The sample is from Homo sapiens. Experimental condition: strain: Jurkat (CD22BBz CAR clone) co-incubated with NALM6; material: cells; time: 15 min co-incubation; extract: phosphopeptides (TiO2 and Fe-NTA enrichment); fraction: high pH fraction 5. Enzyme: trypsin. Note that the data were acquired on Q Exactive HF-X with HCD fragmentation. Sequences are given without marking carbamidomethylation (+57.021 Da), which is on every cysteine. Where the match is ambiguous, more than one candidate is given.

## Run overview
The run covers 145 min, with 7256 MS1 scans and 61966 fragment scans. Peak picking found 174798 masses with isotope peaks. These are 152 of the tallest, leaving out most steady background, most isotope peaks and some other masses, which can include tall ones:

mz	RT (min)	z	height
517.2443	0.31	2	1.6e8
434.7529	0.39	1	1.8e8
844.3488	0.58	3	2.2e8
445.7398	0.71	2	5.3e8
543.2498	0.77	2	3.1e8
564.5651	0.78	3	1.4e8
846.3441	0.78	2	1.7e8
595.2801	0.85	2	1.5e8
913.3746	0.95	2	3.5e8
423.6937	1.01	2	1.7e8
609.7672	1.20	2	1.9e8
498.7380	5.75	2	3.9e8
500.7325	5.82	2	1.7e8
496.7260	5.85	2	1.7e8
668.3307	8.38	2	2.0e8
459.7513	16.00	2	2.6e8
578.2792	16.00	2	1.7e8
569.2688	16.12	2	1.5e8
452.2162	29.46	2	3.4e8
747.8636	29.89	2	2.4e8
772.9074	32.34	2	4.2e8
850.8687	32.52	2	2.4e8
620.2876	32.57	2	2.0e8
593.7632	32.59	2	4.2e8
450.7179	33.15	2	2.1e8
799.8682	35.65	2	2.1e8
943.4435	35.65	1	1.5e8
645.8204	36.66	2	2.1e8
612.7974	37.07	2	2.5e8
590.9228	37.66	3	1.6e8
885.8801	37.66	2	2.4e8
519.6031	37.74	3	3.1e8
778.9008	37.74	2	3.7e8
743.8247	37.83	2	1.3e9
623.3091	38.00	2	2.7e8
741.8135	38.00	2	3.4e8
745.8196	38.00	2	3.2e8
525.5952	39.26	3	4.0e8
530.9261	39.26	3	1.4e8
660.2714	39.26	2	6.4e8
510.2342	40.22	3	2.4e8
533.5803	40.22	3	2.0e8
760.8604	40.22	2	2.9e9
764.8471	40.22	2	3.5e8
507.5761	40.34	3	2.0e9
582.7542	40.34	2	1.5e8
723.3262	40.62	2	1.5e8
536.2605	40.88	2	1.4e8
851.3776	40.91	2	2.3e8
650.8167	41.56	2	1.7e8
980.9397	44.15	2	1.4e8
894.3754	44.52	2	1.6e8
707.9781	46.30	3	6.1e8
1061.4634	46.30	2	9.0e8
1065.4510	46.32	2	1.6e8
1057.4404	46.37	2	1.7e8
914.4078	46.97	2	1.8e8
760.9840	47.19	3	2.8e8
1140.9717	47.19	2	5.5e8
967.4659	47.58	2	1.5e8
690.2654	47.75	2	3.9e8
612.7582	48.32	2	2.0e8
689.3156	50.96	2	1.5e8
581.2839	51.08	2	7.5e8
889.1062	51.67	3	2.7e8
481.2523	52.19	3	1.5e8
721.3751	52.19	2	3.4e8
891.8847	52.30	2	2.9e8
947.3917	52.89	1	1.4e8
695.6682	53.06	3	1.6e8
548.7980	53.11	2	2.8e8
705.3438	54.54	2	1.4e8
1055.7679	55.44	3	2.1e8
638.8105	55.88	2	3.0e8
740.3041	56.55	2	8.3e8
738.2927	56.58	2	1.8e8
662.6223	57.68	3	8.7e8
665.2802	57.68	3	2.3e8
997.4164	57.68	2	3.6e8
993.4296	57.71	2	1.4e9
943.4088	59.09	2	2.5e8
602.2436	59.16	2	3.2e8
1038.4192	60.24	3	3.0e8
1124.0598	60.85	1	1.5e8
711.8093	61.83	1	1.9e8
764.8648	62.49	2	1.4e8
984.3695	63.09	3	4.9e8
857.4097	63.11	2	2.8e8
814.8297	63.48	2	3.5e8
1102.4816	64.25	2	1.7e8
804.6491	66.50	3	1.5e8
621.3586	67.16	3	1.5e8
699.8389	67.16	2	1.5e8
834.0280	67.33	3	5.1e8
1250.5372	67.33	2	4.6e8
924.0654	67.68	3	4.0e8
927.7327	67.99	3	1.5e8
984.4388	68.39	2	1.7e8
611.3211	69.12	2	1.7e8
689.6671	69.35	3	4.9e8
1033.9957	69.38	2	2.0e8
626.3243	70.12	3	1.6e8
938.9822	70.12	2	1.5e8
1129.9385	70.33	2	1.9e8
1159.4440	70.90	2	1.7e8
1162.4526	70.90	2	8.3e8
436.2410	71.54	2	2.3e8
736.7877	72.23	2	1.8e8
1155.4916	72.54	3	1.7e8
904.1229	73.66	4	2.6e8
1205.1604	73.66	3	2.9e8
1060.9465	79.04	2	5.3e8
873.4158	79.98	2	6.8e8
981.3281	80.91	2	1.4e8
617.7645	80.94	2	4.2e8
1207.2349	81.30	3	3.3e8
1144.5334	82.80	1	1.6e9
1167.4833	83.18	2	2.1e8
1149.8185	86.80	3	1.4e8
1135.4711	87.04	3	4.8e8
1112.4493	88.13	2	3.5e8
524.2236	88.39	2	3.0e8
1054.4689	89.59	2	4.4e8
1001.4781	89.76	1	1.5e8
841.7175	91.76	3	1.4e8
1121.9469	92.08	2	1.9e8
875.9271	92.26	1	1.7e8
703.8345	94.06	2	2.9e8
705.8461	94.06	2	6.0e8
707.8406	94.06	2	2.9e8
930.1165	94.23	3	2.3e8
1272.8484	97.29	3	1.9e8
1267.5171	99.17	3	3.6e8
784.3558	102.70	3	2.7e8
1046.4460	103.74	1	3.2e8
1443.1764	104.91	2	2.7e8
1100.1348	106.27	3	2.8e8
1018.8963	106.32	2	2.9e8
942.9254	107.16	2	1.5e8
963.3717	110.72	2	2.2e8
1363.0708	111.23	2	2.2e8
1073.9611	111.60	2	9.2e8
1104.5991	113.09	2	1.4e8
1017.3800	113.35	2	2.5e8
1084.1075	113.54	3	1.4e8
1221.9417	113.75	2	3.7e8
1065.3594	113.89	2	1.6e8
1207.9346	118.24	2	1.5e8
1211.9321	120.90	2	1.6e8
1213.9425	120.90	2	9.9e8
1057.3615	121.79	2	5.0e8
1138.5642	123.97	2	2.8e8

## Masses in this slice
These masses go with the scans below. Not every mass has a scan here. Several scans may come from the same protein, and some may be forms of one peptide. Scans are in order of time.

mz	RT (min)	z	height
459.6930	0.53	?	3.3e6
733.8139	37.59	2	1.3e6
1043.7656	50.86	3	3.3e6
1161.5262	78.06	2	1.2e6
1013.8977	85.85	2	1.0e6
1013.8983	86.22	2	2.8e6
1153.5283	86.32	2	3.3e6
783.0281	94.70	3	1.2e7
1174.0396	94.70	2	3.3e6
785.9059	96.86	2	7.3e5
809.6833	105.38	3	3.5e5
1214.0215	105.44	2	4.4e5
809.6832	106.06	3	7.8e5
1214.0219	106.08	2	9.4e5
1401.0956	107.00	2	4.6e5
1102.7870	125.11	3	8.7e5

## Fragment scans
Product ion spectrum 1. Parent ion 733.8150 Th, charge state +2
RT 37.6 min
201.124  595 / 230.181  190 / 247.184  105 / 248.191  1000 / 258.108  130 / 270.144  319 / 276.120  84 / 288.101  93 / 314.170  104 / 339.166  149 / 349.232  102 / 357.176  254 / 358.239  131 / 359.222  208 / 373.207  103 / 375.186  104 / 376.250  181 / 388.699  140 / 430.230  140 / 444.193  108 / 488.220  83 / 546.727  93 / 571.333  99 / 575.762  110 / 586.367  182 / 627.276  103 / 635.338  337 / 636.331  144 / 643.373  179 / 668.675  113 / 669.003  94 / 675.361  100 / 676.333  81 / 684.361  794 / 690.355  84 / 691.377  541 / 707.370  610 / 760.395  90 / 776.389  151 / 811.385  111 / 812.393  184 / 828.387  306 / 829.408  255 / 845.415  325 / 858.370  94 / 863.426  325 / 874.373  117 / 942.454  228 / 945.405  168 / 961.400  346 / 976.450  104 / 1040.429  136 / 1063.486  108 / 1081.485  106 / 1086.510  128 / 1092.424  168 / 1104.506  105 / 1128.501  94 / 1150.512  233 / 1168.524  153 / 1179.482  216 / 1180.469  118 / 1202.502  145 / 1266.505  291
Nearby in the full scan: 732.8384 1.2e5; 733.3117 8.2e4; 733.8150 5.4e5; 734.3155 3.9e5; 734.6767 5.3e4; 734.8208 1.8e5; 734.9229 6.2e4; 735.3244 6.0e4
Peptide: VTSSMSS(ph)PSM(ox)QPK(+4) - 99%
Protein: Liprin-alpha-1 (PPFIA1, Q13136)
Assignments:
m/z 201.12: b(2)
m/z 230.18: y(2)-H2O
m/z 248.19: y(2)
m/z 258.11: internal TSS-H2O
m/z 270.14: b(3)-H2O
m/z 276.12: internal TSS
m/z 357.18: b(4)-H2O
m/z 358.24: y(3)-H2O
m/z 359.22: y(3)-NH3
m/z 375.19: b(4)
m/z 376.25: y(3)
m/z 388.70: y(7)-H3PO4^2
m/z 488.22: b(5)-H2O
m/z 546.73: y(9)^2
m/z 643.37: y(6)-CH4SO
m/z 707.37: y(6)
m/z 776.39: y(7)-H3PO4
m/z 863.43: y(8)-H3PO4
m/z 874.37: y(7)
m/z 961.40: y(8)
m/z 1168.52: y(11)-H3PO4
m/z 1179.48: y(10)
m/z 1202.50: y(11)-CH4SO
m/z 1266.51: y(11)

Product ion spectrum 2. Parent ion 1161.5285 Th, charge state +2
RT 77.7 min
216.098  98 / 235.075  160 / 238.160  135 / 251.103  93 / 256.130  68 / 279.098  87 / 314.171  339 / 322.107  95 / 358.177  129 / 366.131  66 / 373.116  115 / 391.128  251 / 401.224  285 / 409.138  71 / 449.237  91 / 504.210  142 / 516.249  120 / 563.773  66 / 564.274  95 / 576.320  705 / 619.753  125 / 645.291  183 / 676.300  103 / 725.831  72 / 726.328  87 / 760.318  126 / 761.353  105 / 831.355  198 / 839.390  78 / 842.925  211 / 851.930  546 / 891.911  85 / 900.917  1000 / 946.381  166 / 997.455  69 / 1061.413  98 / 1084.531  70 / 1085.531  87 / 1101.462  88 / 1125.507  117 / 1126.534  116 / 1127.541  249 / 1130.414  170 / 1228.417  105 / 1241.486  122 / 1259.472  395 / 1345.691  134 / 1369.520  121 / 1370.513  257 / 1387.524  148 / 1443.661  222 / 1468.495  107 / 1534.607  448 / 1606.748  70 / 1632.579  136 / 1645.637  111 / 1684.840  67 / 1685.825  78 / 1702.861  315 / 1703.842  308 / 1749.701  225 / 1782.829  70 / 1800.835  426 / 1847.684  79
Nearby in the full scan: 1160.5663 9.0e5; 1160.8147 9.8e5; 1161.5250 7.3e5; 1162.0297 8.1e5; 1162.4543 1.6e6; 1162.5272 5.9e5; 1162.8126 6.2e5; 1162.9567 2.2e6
Peptide: SM(ox)SSIPPYPASSLASSS(ph)PPGSGR(+6) - 35%; or SM(ox)SSIPPYPASSLAS(ph)SSPPGSGR(+6) - 30%; or SM(ox)SSIPPYPASSLASS(ph)SPPGSGR(+6) - 10%; or SM(ox)SSIPPYPASS(ph)LASSSPPGSGR(+6) - 10%
The doubt is over which residue is modified.
Protein: Liprin-alpha-1 (PPFIA1, Q13136)
Assignments (top candidate):
m/z 235.08: b(2)
m/z 238.16: y(2)
m/z 256.13: internal PAS
m/z 322.11: b(3)
m/z 358.18: internal PPY
m/z 391.13: b(4)-H2O
m/z 409.14: b(4)
m/z 504.21: b(5)-H2O
m/z 516.25: internal PYPAS
m/z 576.32: y(6)
m/z 851.93: y(18)-H3PO4^2
m/z 891.91: y(18)-H2O^2
m/z 900.92: y(18)^2
m/z 1345.69: y(15)-H3PO4
m/z 1443.66: y(15)
m/z 1702.86: y(18)-H3PO4
m/z 1782.83: y(18)-H2O
m/z 1800.84: y(18)

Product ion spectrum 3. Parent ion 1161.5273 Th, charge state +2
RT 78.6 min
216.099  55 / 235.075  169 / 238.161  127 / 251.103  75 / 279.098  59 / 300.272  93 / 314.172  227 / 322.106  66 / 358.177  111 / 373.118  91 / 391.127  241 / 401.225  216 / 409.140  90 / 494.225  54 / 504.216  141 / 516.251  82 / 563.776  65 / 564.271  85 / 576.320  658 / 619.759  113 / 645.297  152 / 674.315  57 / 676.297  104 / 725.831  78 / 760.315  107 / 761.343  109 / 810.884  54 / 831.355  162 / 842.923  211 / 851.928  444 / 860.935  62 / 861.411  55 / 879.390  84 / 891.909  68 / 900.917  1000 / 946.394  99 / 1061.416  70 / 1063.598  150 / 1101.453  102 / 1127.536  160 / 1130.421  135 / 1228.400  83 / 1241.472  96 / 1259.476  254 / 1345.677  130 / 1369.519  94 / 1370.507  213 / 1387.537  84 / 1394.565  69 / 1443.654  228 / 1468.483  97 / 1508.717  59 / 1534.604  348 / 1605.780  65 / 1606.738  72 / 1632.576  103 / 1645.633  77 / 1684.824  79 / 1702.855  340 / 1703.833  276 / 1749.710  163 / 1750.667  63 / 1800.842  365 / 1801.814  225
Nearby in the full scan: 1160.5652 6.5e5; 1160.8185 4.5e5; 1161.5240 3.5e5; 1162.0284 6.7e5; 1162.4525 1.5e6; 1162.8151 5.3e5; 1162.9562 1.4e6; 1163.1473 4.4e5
Peptide: SM(ox)SSIPPYPASSLASSS(ph)PPGSGR(+6) - 40%; or SM(ox)SSIPPYPASSLAS(ph)SSPPGSGR(+6) - 30%; or SM(ox)SSIPPYPASSLASS(ph)SPPGSGR(+6) - 10%; or SM(ox)SSIPPYPASS(ph)LASSSPPGSGR(+6) - 10%
The doubt is over which residue is modified.
Protein: Liprin-alpha-1 (PPFIA1, Q13136)
Assignments (top candidate):
m/z 235.08: b(2)
m/z 238.16: y(2)
m/z 322.11: b(3)
m/z 358.18: internal PPY
m/z 391.13: b(4)-H2O
m/z 409.14: b(4)
m/z 504.22: b(5)-H2O
m/z 576.32: y(6)
m/z 851.93: y(18)-H3PO4^2
m/z 879.39: b(8)
m/z 891.91: y(18)-H2O^2
m/z 900.92: y(18)^2
m/z 1345.68: y(15)-H3PO4
m/z 1443.65: y(15)
m/z 1605.78: y(17)-H3PO4
m/z 1606.74: y(16)
m/z 1702.86: y(18)-H3PO4
m/z 1800.84: y(18)

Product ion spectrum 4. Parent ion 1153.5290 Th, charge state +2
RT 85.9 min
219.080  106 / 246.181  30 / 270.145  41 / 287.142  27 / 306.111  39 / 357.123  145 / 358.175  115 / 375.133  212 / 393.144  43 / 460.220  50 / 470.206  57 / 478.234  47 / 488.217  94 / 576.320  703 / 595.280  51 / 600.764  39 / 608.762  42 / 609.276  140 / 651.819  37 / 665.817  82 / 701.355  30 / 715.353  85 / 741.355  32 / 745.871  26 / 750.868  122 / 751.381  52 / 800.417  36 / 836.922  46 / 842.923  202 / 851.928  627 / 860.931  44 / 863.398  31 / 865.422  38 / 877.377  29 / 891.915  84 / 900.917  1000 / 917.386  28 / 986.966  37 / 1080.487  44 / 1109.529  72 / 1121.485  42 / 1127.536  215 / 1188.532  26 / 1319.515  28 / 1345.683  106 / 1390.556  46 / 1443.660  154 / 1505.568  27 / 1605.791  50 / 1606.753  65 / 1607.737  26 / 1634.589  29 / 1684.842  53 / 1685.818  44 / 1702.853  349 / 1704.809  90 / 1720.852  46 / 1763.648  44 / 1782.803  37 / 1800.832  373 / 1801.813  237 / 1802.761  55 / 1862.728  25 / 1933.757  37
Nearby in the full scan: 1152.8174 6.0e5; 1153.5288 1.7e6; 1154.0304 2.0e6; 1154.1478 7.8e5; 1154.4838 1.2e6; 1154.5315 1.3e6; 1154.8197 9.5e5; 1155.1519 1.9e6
Peptide: SMSSIPPYPASSLASSS(ph)PPGSGR(+6) - 60%; or SMSSIPPYPASSLAS(ph)SSPPGSGR(+6) - 20%; or SMSSIPPYPASSLASS(ph)SPPGSGR(+6) - 10%
The doubt is over which residue is modified.
Protein: Liprin-alpha-1 (PPFIA1, Q13136)
Assignments (top candidate):
m/z 219.08: b(2)
m/z 306.11: b(3)
m/z 358.18: internal PPY
m/z 375.13: b(4)-H2O
m/z 393.14: b(4)
m/z 488.22: b(5)-H2O
m/z 576.32: y(6)
m/z 851.93: y(18)-H3PO4^2
m/z 863.40: b(8)
m/z 891.92: y(18)-H2O^2
m/z 900.92: y(18)^2
m/z 917.39: y(9)
m/z 1188.53: y(12)
m/z 1345.68: y(15)-H3PO4
m/z 1443.66: y(15)
m/z 1605.79: y(17)-H3PO4
m/z 1702.85: y(18)-H3PO4
m/z 1782.80: y(18)-H2O
m/z 1800.83: y(18)

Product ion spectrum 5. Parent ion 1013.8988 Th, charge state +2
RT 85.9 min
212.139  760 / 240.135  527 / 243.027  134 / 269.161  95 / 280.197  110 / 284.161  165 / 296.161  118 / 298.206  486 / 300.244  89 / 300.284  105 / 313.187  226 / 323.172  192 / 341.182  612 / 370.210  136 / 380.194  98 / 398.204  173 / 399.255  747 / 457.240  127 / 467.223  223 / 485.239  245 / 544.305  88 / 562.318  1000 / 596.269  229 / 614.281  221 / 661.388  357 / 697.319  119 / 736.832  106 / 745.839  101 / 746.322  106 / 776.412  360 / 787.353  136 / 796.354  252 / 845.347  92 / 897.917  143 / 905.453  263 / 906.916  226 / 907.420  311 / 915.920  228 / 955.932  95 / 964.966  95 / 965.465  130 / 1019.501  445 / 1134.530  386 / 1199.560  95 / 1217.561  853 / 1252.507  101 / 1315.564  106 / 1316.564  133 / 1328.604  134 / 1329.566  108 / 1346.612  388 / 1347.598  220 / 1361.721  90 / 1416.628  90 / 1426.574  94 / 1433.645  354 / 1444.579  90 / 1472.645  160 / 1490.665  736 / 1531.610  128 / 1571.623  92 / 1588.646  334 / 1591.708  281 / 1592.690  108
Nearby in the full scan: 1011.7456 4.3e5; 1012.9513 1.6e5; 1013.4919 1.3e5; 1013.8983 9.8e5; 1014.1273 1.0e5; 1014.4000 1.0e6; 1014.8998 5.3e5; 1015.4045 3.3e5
Peptide: GS(ph)LTGSET(ph)DNEDVYTFK(+4) - 99%
Protein: GRB2-associated-binding protein 2 (GAB2, Q9UQC2)
Assignments:
m/z 240.14: b(3)-H3PO4
m/z 280.20: y(2)-H2O
m/z 298.21: y(2)
m/z 341.18: b(4)-H3PO4
m/z 398.20: b(5)-H3PO4
m/z 399.26: y(3)
m/z 485.24: b(6)-H3PO4
m/z 544.31: y(4)-H2O
m/z 562.32: y(4)
m/z 614.28: b(7)-H3PO4
m/z 661.39: y(5)
m/z 745.84: y(13)-H3PO4^2
m/z 776.41: y(6)
m/z 796.35: y(14)-H3PO4^2
m/z 845.35: y(14)^2
m/z 905.45: y(7)
m/z 1019.50: y(8)
m/z 1134.53: y(9)
m/z 1217.56: y(10)-H3PO4
m/z 1346.61: y(11)-H3PO4
m/z 1426.57: y(11)-H2O
m/z 1433.65: y(12)-H3PO4
m/z 1444.58: y(11)
m/z 1490.67: y(13)-H3PO4
m/z 1531.61: y(12)
m/z 1571.62: y(13)-NH3
m/z 1588.65: y(13)
m/z 1591.71: y(14)-H3PO4

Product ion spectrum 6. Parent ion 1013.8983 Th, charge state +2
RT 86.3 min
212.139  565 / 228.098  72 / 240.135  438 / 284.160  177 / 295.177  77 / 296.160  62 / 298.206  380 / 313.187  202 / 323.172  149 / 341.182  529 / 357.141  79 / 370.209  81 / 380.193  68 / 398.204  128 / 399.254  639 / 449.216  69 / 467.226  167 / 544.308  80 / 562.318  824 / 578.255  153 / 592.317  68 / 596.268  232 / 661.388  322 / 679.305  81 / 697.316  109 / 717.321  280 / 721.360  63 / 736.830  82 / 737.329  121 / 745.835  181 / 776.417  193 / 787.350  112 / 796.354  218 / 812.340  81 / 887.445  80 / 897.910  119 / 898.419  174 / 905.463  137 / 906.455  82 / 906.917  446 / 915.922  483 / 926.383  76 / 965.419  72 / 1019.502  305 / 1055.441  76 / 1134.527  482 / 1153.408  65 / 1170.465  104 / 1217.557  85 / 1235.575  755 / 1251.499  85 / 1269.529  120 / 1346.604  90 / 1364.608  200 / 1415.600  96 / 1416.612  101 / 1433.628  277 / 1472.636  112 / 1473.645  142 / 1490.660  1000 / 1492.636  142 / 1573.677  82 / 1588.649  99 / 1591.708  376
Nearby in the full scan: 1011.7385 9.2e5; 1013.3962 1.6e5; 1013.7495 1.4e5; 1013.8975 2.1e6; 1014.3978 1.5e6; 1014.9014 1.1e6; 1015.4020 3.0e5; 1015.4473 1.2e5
Same precursor as scan 5 and at about the same time. A modification may sit on another residue here, which would move the fragments between the two sites. Recurring here: that scan's y(3), y(4), y(5), y(6), y(7), y(8), y(9) and y(13).
Peptide: GS(ph)LTGS(ph)ETDNEDVYTFK(+4) - 99%
Protein: GRB2-associated-binding protein 2 (GAB2, Q9UQC2)
Assignments:
m/z 240.14: b(3)-H3PO4
m/z 298.21: y(2)
m/z 341.18: b(4)-H3PO4
m/z 398.20: b(5)-H3PO4
m/z 399.25: y(3)
m/z 544.31: y(4)-H2O
m/z 562.32: y(4)
m/z 661.39: y(5)
m/z 717.32: y(12)-H3PO4^2
m/z 745.84: y(13)-H3PO4^2
m/z 776.42: y(6)
m/z 796.35: y(14)-H3PO4^2
m/z 887.45: y(7)-H2O
m/z 905.46: y(7)
m/z 1019.50: y(8)
m/z 1134.53: y(9)
m/z 1153.41: b(11)-H3PO4
m/z 1217.56: y(10)-H2O
m/z 1235.58: y(10)
m/z 1346.60: y(11)-H2O
m/z 1364.61: y(11)
m/z 1433.63: y(12)-H3PO4
m/z 1490.66: y(13)-H3PO4
m/z 1588.65: y(13)
m/z 1591.71: y(14)-H3PO4

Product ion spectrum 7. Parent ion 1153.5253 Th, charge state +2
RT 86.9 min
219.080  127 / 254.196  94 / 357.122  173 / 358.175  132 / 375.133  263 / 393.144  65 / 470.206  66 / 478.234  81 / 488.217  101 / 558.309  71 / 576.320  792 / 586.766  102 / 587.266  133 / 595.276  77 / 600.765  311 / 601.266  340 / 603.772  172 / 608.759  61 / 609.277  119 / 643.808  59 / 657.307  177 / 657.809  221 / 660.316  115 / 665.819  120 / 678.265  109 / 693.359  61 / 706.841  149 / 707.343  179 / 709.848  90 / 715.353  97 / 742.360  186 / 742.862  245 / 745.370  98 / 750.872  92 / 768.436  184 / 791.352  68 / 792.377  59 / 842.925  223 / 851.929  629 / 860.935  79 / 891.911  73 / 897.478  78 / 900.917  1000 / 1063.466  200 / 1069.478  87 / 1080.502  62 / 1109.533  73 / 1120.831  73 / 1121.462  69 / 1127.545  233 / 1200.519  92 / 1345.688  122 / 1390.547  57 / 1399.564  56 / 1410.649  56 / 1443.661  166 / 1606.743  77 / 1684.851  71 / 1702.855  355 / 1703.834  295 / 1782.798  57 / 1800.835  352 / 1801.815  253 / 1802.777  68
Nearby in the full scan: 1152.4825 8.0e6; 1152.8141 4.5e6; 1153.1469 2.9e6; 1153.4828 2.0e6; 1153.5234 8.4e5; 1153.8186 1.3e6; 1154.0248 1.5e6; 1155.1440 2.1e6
Peptide: SMSSIPPYPASSLASSS(ph)PPGSGR(+6) - 40%; or SMSSIPPYPASSLAS(ph)SSPPGSGR(+6) - 25%; or SMSSIPPYPASSLASS(ph)SPPGSGR(+6) - 10%; or SMSSIPPYPASS(ph)LASSSPPGSGR(+6) - 10%
The doubt is over which residue is modified.
Protein: Liprin-alpha-1 (PPFIA1, Q13136)
Assignments (top candidate):
m/z 219.08: b(2)
m/z 358.18: internal PPY
m/z 375.13: b(4)-H2O
m/z 393.14: b(4)
m/z 488.22: b(5)-H2O
m/z 558.31: y(6)-H2O
m/z 576.32: y(6)
m/z 851.93: y(18)-H3PO4^2
m/z 891.91: y(18)-H2O^2
m/z 900.92: y(18)^2
m/z 1345.69: y(15)-H3PO4
m/z 1443.66: y(15)
m/z 1702.86: y(18)-H3PO4
m/z 1800.84: y(18)

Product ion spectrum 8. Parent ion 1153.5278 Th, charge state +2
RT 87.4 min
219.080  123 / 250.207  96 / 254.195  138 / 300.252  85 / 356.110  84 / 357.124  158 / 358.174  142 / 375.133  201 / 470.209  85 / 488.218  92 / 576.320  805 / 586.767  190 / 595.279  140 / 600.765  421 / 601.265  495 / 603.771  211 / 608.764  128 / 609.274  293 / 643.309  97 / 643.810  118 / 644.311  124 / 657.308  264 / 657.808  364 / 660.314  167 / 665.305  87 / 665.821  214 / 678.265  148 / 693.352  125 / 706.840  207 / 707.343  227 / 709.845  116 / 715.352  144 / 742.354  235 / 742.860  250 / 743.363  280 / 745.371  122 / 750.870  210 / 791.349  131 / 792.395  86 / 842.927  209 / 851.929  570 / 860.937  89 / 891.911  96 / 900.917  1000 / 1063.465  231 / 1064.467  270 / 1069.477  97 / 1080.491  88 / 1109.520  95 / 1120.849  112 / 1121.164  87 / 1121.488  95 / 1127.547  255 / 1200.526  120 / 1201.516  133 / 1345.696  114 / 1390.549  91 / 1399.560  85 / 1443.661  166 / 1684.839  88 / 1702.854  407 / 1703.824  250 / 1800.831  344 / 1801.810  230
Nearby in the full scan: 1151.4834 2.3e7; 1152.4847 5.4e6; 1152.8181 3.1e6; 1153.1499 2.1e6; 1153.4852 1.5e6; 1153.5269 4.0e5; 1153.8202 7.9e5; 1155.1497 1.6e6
Peptide: SMSSIPPYPASSLASSS(ph)PPGSGR(+6) - 20%; or SMSSIPPYPASSLAS(ph)SSPPGSGR(+6) - 20%; or SMSSIPPYPASSLASS(ph)SPPGSGR(+6) - 10%; or SMSSIPPYPASS(ph)LASSSPPGSGR(+6) - 5%
The doubt is over which residue is modified.
Protein: Liprin-alpha-1 (PPFIA1, Q13136), if the peptide is right
Assignments (top candidate):
m/z 219.08: b(2)
m/z 375.13: b(4)-H2O
m/z 488.22: b(5)-H2O
m/z 576.32: y(6)
m/z 851.93: y(18)-H3PO4^2
m/z 891.91: y(18)-H2O^2
m/z 900.92: y(18)^2
m/z 1443.66: y(15)
m/z 1702.85: y(18)-H3PO4
m/z 1800.83: y(18)

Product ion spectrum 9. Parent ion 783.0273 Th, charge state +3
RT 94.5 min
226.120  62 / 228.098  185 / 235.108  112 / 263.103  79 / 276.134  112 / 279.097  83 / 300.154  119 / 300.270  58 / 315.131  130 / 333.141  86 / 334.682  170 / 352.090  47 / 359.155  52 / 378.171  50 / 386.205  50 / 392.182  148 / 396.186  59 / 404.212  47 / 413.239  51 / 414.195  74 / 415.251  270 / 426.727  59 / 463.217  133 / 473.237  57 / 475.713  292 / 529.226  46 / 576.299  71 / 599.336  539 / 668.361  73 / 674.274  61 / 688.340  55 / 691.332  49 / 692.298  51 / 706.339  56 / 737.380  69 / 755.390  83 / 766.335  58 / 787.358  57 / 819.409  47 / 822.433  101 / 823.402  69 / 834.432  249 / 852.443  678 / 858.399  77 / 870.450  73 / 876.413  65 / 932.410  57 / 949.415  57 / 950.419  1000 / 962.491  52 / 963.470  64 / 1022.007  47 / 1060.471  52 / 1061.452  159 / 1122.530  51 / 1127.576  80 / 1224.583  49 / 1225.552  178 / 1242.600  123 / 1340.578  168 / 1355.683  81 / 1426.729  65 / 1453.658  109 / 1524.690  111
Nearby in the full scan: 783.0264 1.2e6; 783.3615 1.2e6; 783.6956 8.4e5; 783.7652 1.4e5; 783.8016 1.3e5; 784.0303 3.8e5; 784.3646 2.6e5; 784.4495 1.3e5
Peptide: STGSVDYLALDFQPSS(ph)PSPHR(+6) - 98%
Protein: GRB2-associated-binding protein 2 (GAB2, Q9UQC2)
Assignments:
m/z 226.12: internal QP
m/z 228.10: b(3)-H2O
m/z 235.11: internal DF-CO
m/z 263.10: internal DF
m/z 276.13: internal FQ
m/z 279.10: internal DY
m/z 300.15: internal ALD
m/z 315.13: b(4)-H2O
m/z 333.14: b(4)
m/z 334.68: y(6)-H3PO4^2
m/z 352.09: internal PSS(ph)
m/z 359.16: internal GSVD
m/z 392.18: internal DYL
m/z 413.24: internal LALD
m/z 414.20: b(5)-H2O
m/z 415.25: y(3)
m/z 426.73: y(8)-H3PO4^2
m/z 463.22: internal DYLA
m/z 475.71: y(8)^2
m/z 529.23: b(6)-H2O
m/z 599.34: y(5)
m/z 668.36: y(6)-H3PO4
m/z 755.39: y(7)-H3PO4
m/z 766.34: y(6)
m/z 852.44: y(8)-H3PO4
m/z 876.41: b(9)-H2O
m/z 932.41: y(8)-H2O
m/z 950.42: y(8)
m/z 1060.47: y(9)-H2O
m/z 1061.45: y(9)-NH3
m/z 1122.53: b(11)
m/z 1127.58: y(10)-H3PO4
m/z 1225.55: y(10)
m/z 1242.60: y(11)-H3PO4
m/z 1340.58: y(11)
m/z 1355.68: y(12)-H3PO4
m/z 1426.73: y(13)-H3PO4
m/z 1453.66: y(12)
m/z 1524.69: y(13)

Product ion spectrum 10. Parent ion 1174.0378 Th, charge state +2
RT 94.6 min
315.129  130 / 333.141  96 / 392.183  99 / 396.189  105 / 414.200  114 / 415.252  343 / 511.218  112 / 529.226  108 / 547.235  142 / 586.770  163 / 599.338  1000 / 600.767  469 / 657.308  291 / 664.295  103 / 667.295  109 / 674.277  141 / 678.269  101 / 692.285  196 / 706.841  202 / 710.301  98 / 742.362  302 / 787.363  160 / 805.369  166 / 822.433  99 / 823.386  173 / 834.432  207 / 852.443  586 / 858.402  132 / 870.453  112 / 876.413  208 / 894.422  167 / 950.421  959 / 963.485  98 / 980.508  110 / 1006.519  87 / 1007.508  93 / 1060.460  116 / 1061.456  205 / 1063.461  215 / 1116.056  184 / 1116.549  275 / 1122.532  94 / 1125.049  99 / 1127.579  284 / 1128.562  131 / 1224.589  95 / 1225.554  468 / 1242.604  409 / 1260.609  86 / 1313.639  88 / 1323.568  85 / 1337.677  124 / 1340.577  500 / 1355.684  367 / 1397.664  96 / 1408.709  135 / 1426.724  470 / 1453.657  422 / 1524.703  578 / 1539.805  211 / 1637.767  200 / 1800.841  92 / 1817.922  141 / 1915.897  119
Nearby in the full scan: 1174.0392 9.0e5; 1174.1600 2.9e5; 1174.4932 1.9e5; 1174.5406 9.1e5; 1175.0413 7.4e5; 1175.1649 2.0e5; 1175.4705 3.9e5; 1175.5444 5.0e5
Same neutral mass as scan 9, at another charge and at about the same time. Shared peaks include that scan's b(11), y(3), y(5), y(8), y(10), y(11), y(12) and y(13).
Peptide: STGSVDYLALDFQPSS(ph)PSPHR(+6) - 90%; or STGSVDYLALDFQPS(ph)SPSPHR(+6) - 5%
The doubt is over which residue is modified.
Protein: GRB2-associated-binding protein 2 (GAB2, Q9UQC2)
Assignments (top candidate):
m/z 315.13: b(4)-H2O
m/z 333.14: b(4)
m/z 392.18: internal DYL
m/z 414.20: b(5)-H2O
m/z 415.25: y(3)
m/z 529.23: b(6)-H2O
m/z 547.24: b(6)
m/z 599.34: y(5)
m/z 692.29: b(7)-H2O
m/z 710.30: b(7)
m/z 805.37: b(8)-H2O
m/z 823.39: b(8)
m/z 852.44: y(8)-H3PO4
m/z 876.41: b(9)-H2O
m/z 894.42: b(9)
m/z 950.42: y(8)
m/z 980.51: y(9)-H3PO4
m/z 1007.51: b(10)
m/z 1060.46: y(9)-H2O
m/z 1061.46: y(9)-NH3
m/z 1122.53: b(11)
m/z 1125.05: p-H3PO4^2
m/z 1127.58: y(10)-H3PO4
m/z 1225.55: y(10)
m/z 1242.60: y(11)-H3PO4
m/z 1340.58: y(11)
m/z 1355.68: y(12)-H3PO4
m/z 1397.66: b(13)
m/z 1426.72: y(13)-H3PO4
m/z 1453.66: y(12)
m/z 1524.70: y(13)
m/z 1539.81: y(14)-H3PO4
m/z 1800.84: y(15)

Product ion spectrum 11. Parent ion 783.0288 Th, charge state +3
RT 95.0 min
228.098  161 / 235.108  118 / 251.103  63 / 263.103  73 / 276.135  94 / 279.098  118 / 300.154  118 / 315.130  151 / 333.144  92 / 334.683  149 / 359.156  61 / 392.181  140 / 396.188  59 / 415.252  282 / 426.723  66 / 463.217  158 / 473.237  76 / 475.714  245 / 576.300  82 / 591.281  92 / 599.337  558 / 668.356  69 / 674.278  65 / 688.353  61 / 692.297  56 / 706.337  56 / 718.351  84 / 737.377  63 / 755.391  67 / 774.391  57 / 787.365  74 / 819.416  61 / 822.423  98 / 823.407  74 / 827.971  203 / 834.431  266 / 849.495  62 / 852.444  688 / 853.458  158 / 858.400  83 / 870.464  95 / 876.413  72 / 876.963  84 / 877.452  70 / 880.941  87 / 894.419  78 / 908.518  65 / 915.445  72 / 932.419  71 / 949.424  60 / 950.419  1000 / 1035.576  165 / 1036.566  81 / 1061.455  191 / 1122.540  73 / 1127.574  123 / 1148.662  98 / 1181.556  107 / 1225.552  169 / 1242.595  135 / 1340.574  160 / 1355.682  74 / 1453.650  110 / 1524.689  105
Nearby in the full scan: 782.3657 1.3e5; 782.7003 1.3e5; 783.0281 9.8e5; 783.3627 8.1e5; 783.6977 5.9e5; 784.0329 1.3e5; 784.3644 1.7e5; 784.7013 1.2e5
The same neutral mass as scan 10, at another charge and at about the same time. Recurring here: that scan's b(11), y(3), y(5), y(8), y(10), y(11), y(12) and y(13).
Peptide: STGSVDYLALDFQPSS(ph)PSPHR(+6) - 98%
Protein: GRB2-associated-binding protein 2 (GAB2, Q9UQC2)
Assignments:
m/z 228.10: b(3)-H2O
m/z 235.11: internal DF-CO
m/z 251.10: internal DY-CO
m/z 263.10: internal DF
m/z 276.14: internal FQ
m/z 279.10: internal DY
m/z 300.15: internal ALD
m/z 315.13: b(4)-H2O
m/z 333.14: b(4)
m/z 334.68: y(6)-H3PO4^2
m/z 359.16: internal GSVD
m/z 392.18: internal DYL
m/z 415.25: y(3)
m/z 426.72: y(8)-H3PO4^2
m/z 463.22: internal DYLA
m/z 475.71: y(8)^2
m/z 599.34: y(5)
m/z 668.36: y(6)-H3PO4
m/z 692.30: b(7)-H2O
m/z 755.39: y(7)-H3PO4
m/z 852.44: y(8)-H3PO4
m/z 876.41: b(9)-H2O
m/z 894.42: b(9)
m/z 932.42: y(8)-H2O
m/z 949.42: y(16)-H2O^2
m/z 950.42: y(8)
m/z 1061.46: y(9)-NH3
m/z 1122.54: b(11)
m/z 1127.57: y(10)-H3PO4
m/z 1225.55: y(10)
m/z 1242.60: y(11)-H3PO4
m/z 1340.57: y(11)
m/z 1355.68: y(12)-H3PO4
m/z 1453.65: y(12)
m/z 1524.69: y(13)

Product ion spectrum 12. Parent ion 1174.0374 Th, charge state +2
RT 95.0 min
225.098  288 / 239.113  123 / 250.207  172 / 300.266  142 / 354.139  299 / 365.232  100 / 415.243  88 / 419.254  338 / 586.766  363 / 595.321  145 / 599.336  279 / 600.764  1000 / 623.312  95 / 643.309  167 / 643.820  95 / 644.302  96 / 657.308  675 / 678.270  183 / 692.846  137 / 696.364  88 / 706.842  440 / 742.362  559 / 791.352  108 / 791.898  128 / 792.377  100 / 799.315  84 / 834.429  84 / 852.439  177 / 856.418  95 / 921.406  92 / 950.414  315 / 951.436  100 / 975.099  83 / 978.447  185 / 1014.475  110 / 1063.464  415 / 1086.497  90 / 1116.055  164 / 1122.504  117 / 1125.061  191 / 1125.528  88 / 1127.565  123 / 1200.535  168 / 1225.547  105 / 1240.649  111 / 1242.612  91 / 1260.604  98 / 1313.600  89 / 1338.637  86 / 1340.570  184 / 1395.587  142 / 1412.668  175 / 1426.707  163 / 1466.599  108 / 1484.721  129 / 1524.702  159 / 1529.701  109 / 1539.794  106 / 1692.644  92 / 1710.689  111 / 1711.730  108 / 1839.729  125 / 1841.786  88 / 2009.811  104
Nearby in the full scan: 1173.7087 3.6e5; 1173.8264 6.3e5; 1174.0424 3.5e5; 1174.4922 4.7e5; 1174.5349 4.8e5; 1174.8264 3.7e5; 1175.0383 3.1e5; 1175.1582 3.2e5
The same neutral mass as scan 9, in a different charge state. The peaks in common include that scan's y(3), y(5), y(8), y(10), y(11) and y(13).
Peptide: STGSVDYLALDFQPSS(ph)PSPHR(+6) - 75%; or STGSVDYLALDFQPS(ph)SPSPHR(+6) - 15%
The doubt is over which residue is modified.
Protein: GRB2-associated-binding protein 2 (GAB2, Q9UQC2)
Assignments (top candidate):
m/z 415.24: y(3)
m/z 599.34: y(5)
m/z 852.44: y(8)-H3PO4
m/z 950.41: y(8)
m/z 1125.06: p-H3PO4^2
m/z 1127.57: y(10)-H3PO4
m/z 1225.55: y(10)
m/z 1242.61: y(11)-H3PO4
m/z 1340.57: y(11)
m/z 1426.71: y(13)-H3PO4
m/z 1524.70: y(13)
m/z 1539.79: y(14)-H3PO4

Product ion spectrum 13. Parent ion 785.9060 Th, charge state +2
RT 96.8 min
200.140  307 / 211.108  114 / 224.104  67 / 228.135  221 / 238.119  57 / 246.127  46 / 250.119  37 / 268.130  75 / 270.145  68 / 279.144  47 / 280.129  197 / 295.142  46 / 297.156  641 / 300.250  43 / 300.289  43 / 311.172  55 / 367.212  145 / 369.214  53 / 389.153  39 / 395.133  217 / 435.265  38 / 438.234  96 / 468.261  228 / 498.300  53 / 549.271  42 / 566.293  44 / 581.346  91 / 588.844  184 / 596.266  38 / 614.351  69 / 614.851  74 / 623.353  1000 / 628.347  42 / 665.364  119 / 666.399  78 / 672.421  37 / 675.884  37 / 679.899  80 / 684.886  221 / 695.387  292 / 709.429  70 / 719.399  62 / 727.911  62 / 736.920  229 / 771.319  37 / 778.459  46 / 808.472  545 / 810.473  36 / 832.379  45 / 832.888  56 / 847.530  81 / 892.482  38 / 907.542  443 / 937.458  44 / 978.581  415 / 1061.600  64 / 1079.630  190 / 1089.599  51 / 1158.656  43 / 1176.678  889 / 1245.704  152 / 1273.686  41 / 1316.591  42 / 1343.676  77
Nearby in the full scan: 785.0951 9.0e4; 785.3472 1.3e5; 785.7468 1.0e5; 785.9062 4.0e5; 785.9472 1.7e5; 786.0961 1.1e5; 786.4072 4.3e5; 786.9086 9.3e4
Peptide: NLS(ph)PTAVINITSEK(+4) - 99%
Protein: Amyloid beta precursor protein binding family B member 2 (APBB2, Q92870)
Assignments:
m/z 200.14: a(2)
m/z 211.11: b(2)-NH3
m/z 228.14: b(2)
m/z 270.15: internal PTA
m/z 297.16: b(3)-H3PO4
m/z 367.21: y(3)
m/z 369.21: internal PTAV
m/z 395.13: b(3)
m/z 468.26: y(4)
m/z 566.29: b(6)-H3PO4
m/z 581.35: y(5)
m/z 588.84: y(11)^2
m/z 623.35: y(12)-H3PO4^2
m/z 665.36: b(7)-H3PO4
m/z 679.90: y(13)-H3PO4^2
m/z 695.39: y(6)
m/z 736.92: p-H3PO4^2
m/z 808.47: y(7)
m/z 892.48: b(9)-H3PO4
m/z 907.54: y(8)
m/z 978.58: y(9)
m/z 1079.63: y(10)
m/z 1176.68: y(11)
m/z 1245.70: y(12)-H3PO4
m/z 1343.68: y(12)

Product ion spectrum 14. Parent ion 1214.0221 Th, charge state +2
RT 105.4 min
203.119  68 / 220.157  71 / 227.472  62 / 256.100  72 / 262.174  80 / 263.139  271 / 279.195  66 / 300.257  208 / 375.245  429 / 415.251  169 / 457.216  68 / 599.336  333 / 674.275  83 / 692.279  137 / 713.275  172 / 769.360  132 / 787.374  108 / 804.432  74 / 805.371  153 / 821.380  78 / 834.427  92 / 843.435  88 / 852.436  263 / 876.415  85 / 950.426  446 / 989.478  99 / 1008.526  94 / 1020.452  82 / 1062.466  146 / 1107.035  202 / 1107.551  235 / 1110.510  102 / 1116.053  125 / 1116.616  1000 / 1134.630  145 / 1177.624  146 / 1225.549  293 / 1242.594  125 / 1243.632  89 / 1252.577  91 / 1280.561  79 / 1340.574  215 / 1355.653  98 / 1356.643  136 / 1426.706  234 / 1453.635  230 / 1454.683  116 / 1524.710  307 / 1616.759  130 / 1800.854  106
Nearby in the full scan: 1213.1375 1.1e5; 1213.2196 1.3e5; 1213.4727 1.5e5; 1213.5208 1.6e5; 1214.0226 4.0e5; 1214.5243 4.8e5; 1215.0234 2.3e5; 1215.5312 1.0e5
Against scan 11, this peptide measures about 79.97 Da heavier. Recurring here: scan 11's y(3), y(5), y(8), y(10), y(11), y(12) and y(13).
Peptide: S(ph)TGSVDYLALDFQPSS(ph)PSPHR(+6) - 60%; or STGS(ph)VDYLALDFQPSS(ph)PSPHR(+6) - 10%; or ST(ph)GSVDYLALDFQPSS(ph)PSPHR(+6) - 5%
The doubt is over which residue is modified.
Protein: GRB2-associated-binding protein 2 (GAB2, Q9UQC2), if the peptide is right
Assignments (top candidate):
m/z 415.25: y(3)
m/z 599.34: y(5)
m/z 692.28: b(7)-H3PO4
m/z 805.37: b(8)-H3PO4
m/z 852.44: y(8)-H3PO4
m/z 876.42: b(9)-H3PO4
m/z 950.43: y(8)
m/z 989.48: b(10)-H3PO4
m/z 1225.55: y(10)
m/z 1242.59: y(11)-H3PO4
m/z 1340.57: y(11)
m/z 1426.71: y(13)-H3PO4
m/z 1453.64: y(12)
m/z 1524.71: y(13)
m/z 1800.85: y(15)

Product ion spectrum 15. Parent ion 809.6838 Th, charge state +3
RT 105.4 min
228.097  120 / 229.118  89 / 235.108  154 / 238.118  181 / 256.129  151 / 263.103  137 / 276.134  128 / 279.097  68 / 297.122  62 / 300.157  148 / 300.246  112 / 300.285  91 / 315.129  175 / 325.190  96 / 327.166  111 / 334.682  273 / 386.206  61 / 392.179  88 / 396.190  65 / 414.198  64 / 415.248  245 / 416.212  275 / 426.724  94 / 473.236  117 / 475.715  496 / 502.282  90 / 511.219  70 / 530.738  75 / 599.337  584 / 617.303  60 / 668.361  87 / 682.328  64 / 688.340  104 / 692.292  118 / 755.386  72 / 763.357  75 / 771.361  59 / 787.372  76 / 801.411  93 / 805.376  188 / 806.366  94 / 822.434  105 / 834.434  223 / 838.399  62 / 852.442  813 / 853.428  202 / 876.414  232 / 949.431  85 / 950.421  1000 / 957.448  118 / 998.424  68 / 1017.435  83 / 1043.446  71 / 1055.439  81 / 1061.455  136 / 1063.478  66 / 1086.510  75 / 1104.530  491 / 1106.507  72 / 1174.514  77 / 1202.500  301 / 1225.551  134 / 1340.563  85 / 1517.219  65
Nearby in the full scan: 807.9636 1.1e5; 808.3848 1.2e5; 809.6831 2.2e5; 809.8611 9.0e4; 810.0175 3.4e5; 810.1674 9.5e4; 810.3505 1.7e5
Peptide: S(ph)TGSVDYLALDFQPSS(ph)PSPHR(+6) - 45%; or STGS(ph)VDYLALDFQPSS(ph)PSPHR(+6) - 30%; or ST(ph)GSVDYLALDFQPSS(ph)PSPHR(+6) - 15%
The doubt is over which residue is modified.
Protein: GRB2-associated-binding protein 2 (GAB2, Q9UQC2)
Assignments (top candidate):
m/z 228.10: b(3)-H3PO4
m/z 229.12: internal LD
m/z 235.11: internal DF-CO
m/z 263.10: internal DF
m/z 276.13: internal FQ
m/z 279.10: internal DY
m/z 300.16: internal ALD
m/z 315.13: b(4)-H3PO4
m/z 334.68: y(6)-H3PO4^2
m/z 392.18: internal DYL
m/z 414.20: b(5)-H3PO4
m/z 415.25: y(3)
m/z 426.72: y(8)-H3PO4^2
m/z 475.72: y(8)^2
m/z 502.28: y(4)
m/z 530.74: y(9)-H2O^2
m/z 599.34: y(5)
m/z 668.36: y(6)-H3PO4
m/z 692.29: b(7)-H3PO4
m/z 755.39: y(7)-H3PO4
m/z 805.38: b(8)-H3PO4
m/z 852.44: y(8)-H3PO4
m/z 876.41: b(9)-H3PO4
m/z 949.43: y(16)-H2O^2
m/z 950.42: y(8)
m/z 1061.46: y(9)-NH3
m/z 1104.53: b(11)-H3PO4
m/z 1202.50: b(11)
m/z 1225.55: y(10)
m/z 1340.56: y(11)

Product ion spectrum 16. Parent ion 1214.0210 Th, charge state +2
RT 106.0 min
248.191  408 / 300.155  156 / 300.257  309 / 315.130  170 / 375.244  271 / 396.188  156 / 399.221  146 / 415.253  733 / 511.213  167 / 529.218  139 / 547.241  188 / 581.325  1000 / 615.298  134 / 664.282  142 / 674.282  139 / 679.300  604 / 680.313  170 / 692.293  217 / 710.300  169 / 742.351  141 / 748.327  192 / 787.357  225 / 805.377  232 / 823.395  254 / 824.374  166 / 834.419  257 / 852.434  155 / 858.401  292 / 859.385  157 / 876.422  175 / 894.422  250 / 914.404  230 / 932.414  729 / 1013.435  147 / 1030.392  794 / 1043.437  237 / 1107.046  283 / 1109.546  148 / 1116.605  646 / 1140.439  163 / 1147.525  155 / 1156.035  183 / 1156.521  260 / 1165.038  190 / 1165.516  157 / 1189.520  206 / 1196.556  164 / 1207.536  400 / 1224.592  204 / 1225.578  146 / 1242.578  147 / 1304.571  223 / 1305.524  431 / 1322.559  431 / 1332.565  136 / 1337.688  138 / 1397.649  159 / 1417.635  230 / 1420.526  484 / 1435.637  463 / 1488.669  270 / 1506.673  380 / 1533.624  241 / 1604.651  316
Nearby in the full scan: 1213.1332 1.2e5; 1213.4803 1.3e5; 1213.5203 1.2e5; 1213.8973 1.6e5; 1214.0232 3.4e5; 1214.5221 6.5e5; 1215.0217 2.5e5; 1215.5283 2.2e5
Relative to scan 11, the neutral mass is about 79.96 Da heavier. Shared peaks include scan 11's b(9) and y(3). Shifted by that mass: scan 11's y(5) to 679.30, y(8) to 1030.39, y(10) to 1305.52, y(11) to 1420.53, y(12) to 1533.62.
Peptide: STGSVDYLALDFQPSS(ph)PS(ph)PHR(+6) - 99%
Protein: GRB2-associated-binding protein 2 (GAB2, Q9UQC2)
Assignments:
m/z 300.16: internal ALD
m/z 315.13: b(4)-H2O
m/z 415.25: y(3)
m/z 529.22: b(6)-H2O
m/z 547.24: b(6)
m/z 581.33: y(5)-H3PO4
m/z 679.30: y(5)
m/z 692.29: b(7)-H2O
m/z 710.30: b(7)
m/z 748.33: y(6)-H3PO4
m/z 805.38: b(8)-H2O
m/z 823.40: b(8)
m/z 859.39: y(14)^2
m/z 876.42: b(9)-H2O
m/z 894.42: b(9)
m/z 932.41: y(8)-H3PO4
m/z 1030.39: y(8)
m/z 1140.44: y(9)-H2O
m/z 1165.04: p-H3PO4^2
m/z 1207.54: y(10)-H3PO4
m/z 1305.52: y(10)
m/z 1322.56: y(11)-H3PO4
m/z 1397.65: b(13)
m/z 1420.53: y(11)
m/z 1435.64: y(12)-H3PO4
m/z 1506.67: y(13)-H3PO4
m/z 1533.62: y(12)
m/z 1604.65: y(13)

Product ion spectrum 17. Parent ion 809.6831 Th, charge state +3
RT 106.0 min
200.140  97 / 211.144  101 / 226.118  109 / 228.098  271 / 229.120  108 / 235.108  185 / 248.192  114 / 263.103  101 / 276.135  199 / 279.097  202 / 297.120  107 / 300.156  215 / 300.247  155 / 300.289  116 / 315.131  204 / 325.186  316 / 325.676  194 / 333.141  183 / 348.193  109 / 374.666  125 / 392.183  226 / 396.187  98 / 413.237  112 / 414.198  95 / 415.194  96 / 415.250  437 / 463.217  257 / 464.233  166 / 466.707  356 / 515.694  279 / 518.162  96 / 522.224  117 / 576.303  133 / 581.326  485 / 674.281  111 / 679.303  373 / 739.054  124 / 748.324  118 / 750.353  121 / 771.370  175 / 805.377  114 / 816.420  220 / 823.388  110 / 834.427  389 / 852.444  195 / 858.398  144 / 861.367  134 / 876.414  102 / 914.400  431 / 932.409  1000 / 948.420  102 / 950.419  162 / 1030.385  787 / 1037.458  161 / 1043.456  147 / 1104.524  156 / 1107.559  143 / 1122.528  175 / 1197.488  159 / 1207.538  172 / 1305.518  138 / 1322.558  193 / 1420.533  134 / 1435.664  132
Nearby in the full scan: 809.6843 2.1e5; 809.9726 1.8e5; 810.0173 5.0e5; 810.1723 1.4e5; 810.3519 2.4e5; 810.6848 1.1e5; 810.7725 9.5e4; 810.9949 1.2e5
The same neutral mass as scan 16, at another charge and at about the same time. Recurring here: scan 16's b(8), y(3), y(5), y(8), y(10) and y(11).
Peptide: STGSVDYLALDFQPSS(ph)PS(ph)PHR(+6) - 90%
Protein: GRB2-associated-binding protein 2 (GAB2, Q9UQC2)
Assignments:
m/z 226.12: internal QP
m/z 228.10: b(3)-H2O
m/z 229.12: internal LD
m/z 235.11: internal DF-CO
m/z 263.10: internal DF
m/z 276.14: internal FQ
m/z 279.10: internal DY
m/z 300.16: internal ALD
m/z 315.13: b(4)-H2O
m/z 333.14: b(4)
m/z 348.19: internal YLA
m/z 374.67: y(6)-H3PO4^2
m/z 392.18: internal DYL
m/z 413.24: internal LALD
m/z 414.20: b(5)-H2O
m/z 415.25: y(3)
m/z 463.22: internal DYLA
m/z 466.71: y(8)-H3PO4^2
m/z 515.69: y(8)^2
m/z 581.33: y(5)-H3PO4
m/z 679.30: y(5)
m/z 748.32: y(6)-H3PO4
m/z 805.38: b(8)-H2O
m/z 823.39: b(8)
m/z 876.41: b(9)-H2O
m/z 932.41: y(8)-H3PO4
m/z 1030.39: y(8)
m/z 1104.52: b(11)-H2O
m/z 1122.53: b(11)
m/z 1207.54: y(10)-H3PO4
m/z 1305.52: y(10)
m/z 1322.56: y(11)-H3PO4
m/z 1420.53: y(11)
m/z 1435.66: y(12)-H3PO4

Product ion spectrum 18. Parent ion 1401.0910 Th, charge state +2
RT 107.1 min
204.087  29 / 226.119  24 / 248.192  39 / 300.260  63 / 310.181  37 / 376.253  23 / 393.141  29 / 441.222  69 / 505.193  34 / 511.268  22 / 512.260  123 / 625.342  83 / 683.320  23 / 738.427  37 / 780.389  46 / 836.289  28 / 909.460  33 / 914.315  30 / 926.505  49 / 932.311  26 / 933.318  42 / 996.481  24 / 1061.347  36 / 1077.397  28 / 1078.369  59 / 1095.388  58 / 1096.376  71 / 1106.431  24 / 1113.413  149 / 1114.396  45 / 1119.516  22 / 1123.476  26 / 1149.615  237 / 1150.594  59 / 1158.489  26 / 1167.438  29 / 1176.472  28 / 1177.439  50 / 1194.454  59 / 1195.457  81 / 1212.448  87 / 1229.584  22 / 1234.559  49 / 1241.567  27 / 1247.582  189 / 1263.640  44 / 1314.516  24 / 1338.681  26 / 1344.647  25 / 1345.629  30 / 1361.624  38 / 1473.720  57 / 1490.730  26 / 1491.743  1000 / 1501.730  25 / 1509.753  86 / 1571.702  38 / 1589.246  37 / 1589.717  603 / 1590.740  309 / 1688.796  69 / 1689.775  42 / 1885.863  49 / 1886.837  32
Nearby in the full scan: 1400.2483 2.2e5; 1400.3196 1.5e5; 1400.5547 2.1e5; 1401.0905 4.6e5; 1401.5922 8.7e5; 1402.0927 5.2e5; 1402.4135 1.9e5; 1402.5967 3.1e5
Peptide: SDSTNSEDNYVPMNPGS(ph)STLLAMER(+6) - 95%
Protein: GRB2-associated-binding protein 2 (GAB2, Q9UQC2)
Assignments:
m/z 310.18: y(2)
m/z 393.14: internal DNY
m/z 441.22: y(3)
m/z 505.19: b(5)
m/z 512.26: y(4)
m/z 625.34: y(5)
m/z 738.43: y(6)
m/z 836.29: b(8)
m/z 926.51: y(8)
m/z 932.31: b(9)-H2O
m/z 933.32: b(9)-NH3
m/z 1095.39: b(10)-H2O
m/z 1096.38: b(10)-NH3
m/z 1149.62: y(11)-H3PO4
m/z 1194.45: b(11)-H2O
m/z 1195.46: b(11)-H2O 13C
m/z 1212.45: b(11)
m/z 1229.58: y(11)-H2O
m/z 1247.58: y(11)
m/z 1263.64: y(12)-H3PO4
m/z 1361.62: y(12)
m/z 1491.74: y(14)-H3PO4
m/z 1571.70: y(14)-H2O
m/z 1589.72: y(14)
m/z 1688.80: y(15)

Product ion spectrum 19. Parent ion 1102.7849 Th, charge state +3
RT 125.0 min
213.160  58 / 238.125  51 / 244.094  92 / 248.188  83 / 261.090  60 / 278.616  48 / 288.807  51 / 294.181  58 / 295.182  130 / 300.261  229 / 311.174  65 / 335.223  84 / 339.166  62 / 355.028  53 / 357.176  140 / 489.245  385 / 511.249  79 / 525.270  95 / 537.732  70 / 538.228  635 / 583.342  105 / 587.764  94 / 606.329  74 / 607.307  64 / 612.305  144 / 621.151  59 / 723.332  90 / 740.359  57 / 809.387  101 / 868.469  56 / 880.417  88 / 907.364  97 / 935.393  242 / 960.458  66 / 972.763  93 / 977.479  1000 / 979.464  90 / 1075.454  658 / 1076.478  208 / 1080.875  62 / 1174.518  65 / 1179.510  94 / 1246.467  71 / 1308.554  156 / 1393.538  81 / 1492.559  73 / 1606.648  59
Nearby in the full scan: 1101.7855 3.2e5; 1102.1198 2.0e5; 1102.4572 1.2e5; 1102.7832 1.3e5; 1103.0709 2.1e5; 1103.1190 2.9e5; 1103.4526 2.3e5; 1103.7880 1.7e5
Peptide: ENLAT(ph)LFGDMEDLTDEEEVPAS(ph)QSTENR(+6) - 70%; or ENLATLFGDMEDLT(ph)DEEEVPAS(ph)QSTENR(+6) - 15%
The doubt is over which residue is modified.
Protein: Protein MCM10 homolog (MCM10, Q7L590)
Assignments (top candidate):
m/z 244.09: b(2)
m/z 261.09: internal ME
m/z 295.18: y(2)
m/z 339.17: b(3)-H2O
m/z 357.18: b(3)
m/z 489.25: y(9)-H3PO4^2
m/z 511.25: b(5)-H3PO4
m/z 525.27: y(4)
m/z 538.23: y(9)^2
m/z 587.76: y(10)^2
m/z 612.31: y(5)
m/z 723.33: y(6)-NH3
m/z 740.36: y(6)
m/z 809.39: y(7)-H3PO4
m/z 880.42: y(8)-H3PO4
m/z 907.36: y(7)
m/z 977.48: y(9)-H3PO4
m/z 1075.45: y(9)
m/z 1174.52: y(10)

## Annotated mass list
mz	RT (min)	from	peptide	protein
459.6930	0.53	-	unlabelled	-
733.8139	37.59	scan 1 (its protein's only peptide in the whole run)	VTSSMSS(ph)PSM(ox)QPK(+4)	PPFIA1 (rests on one peptide)
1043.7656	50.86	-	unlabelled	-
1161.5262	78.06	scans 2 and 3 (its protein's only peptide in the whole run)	SM(ox)SSIPPYPASSLASSS(ph)PPGSGR(+6) (site uncertain)	PPFIA1 (rests on one peptide)
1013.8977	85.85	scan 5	GS(ph)LTGSET(ph)DNEDVYTFK(+4)	GAB2
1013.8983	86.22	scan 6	GS(ph)LTGS(ph)ETDNEDVYTFK(+4)	GAB2
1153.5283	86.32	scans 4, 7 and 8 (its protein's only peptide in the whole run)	SMSSIPPYPASSLASSS(ph)PPGSGR(+6) (site uncertain)	PPFIA1 (rests on one peptide)
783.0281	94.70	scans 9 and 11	STGSVDYLALDFQPSS(ph)PSPHR(+6)	GAB2
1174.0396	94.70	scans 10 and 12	STGSVDYLALDFQPSS(ph)PSPHR(+6) (site uncertain)	GAB2
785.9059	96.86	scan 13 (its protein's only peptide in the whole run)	NLS(ph)PTAVINITSEK(+4)	APBB2 (rests on one peptide)
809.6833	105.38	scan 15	S(ph)TGSVDYLALDFQPSS(ph)PSPHR(+6) (site uncertain)	GAB2
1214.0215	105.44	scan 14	S(ph)TGSVDYLALDFQPSS(ph)PSPHR(+6) (uncertain)	GAB2, if the peptide is right
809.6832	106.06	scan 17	STGSVDYLALDFQPSS(ph)PS(ph)PHR(+6)	GAB2
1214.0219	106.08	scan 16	STGSVDYLALDFQPSS(ph)PS(ph)PHR(+6)	GAB2
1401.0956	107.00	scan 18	SDSTNSEDNYVPMNPGS(ph)STLLAMER(+6)	GAB2
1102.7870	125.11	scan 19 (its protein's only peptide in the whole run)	ENLAT(ph)LFGDMEDLTDEEEVPAS(ph)QSTENR(+6) (site uncertain)	MCM10 (rests on one peptide)

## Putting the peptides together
- Scans 1, 2, 3, 4 and 7: 2 peptides of Liprin-alpha-1 (PPFIA1, Q13136). These scans cover residues 677-699 and 1166-1178 of its 1202 residues. Scan 8 may belong here too.
- Scans 5, 6, 9, 10, 11, 12, 15, 16, 17 and 18: 3 peptides of GRB2-associated-binding protein 2 (GAB2, Q9UQC2). These scans cover residues 280-296, 443-467 and 608-628 of its 676 residues. Scan 14 may belong here too.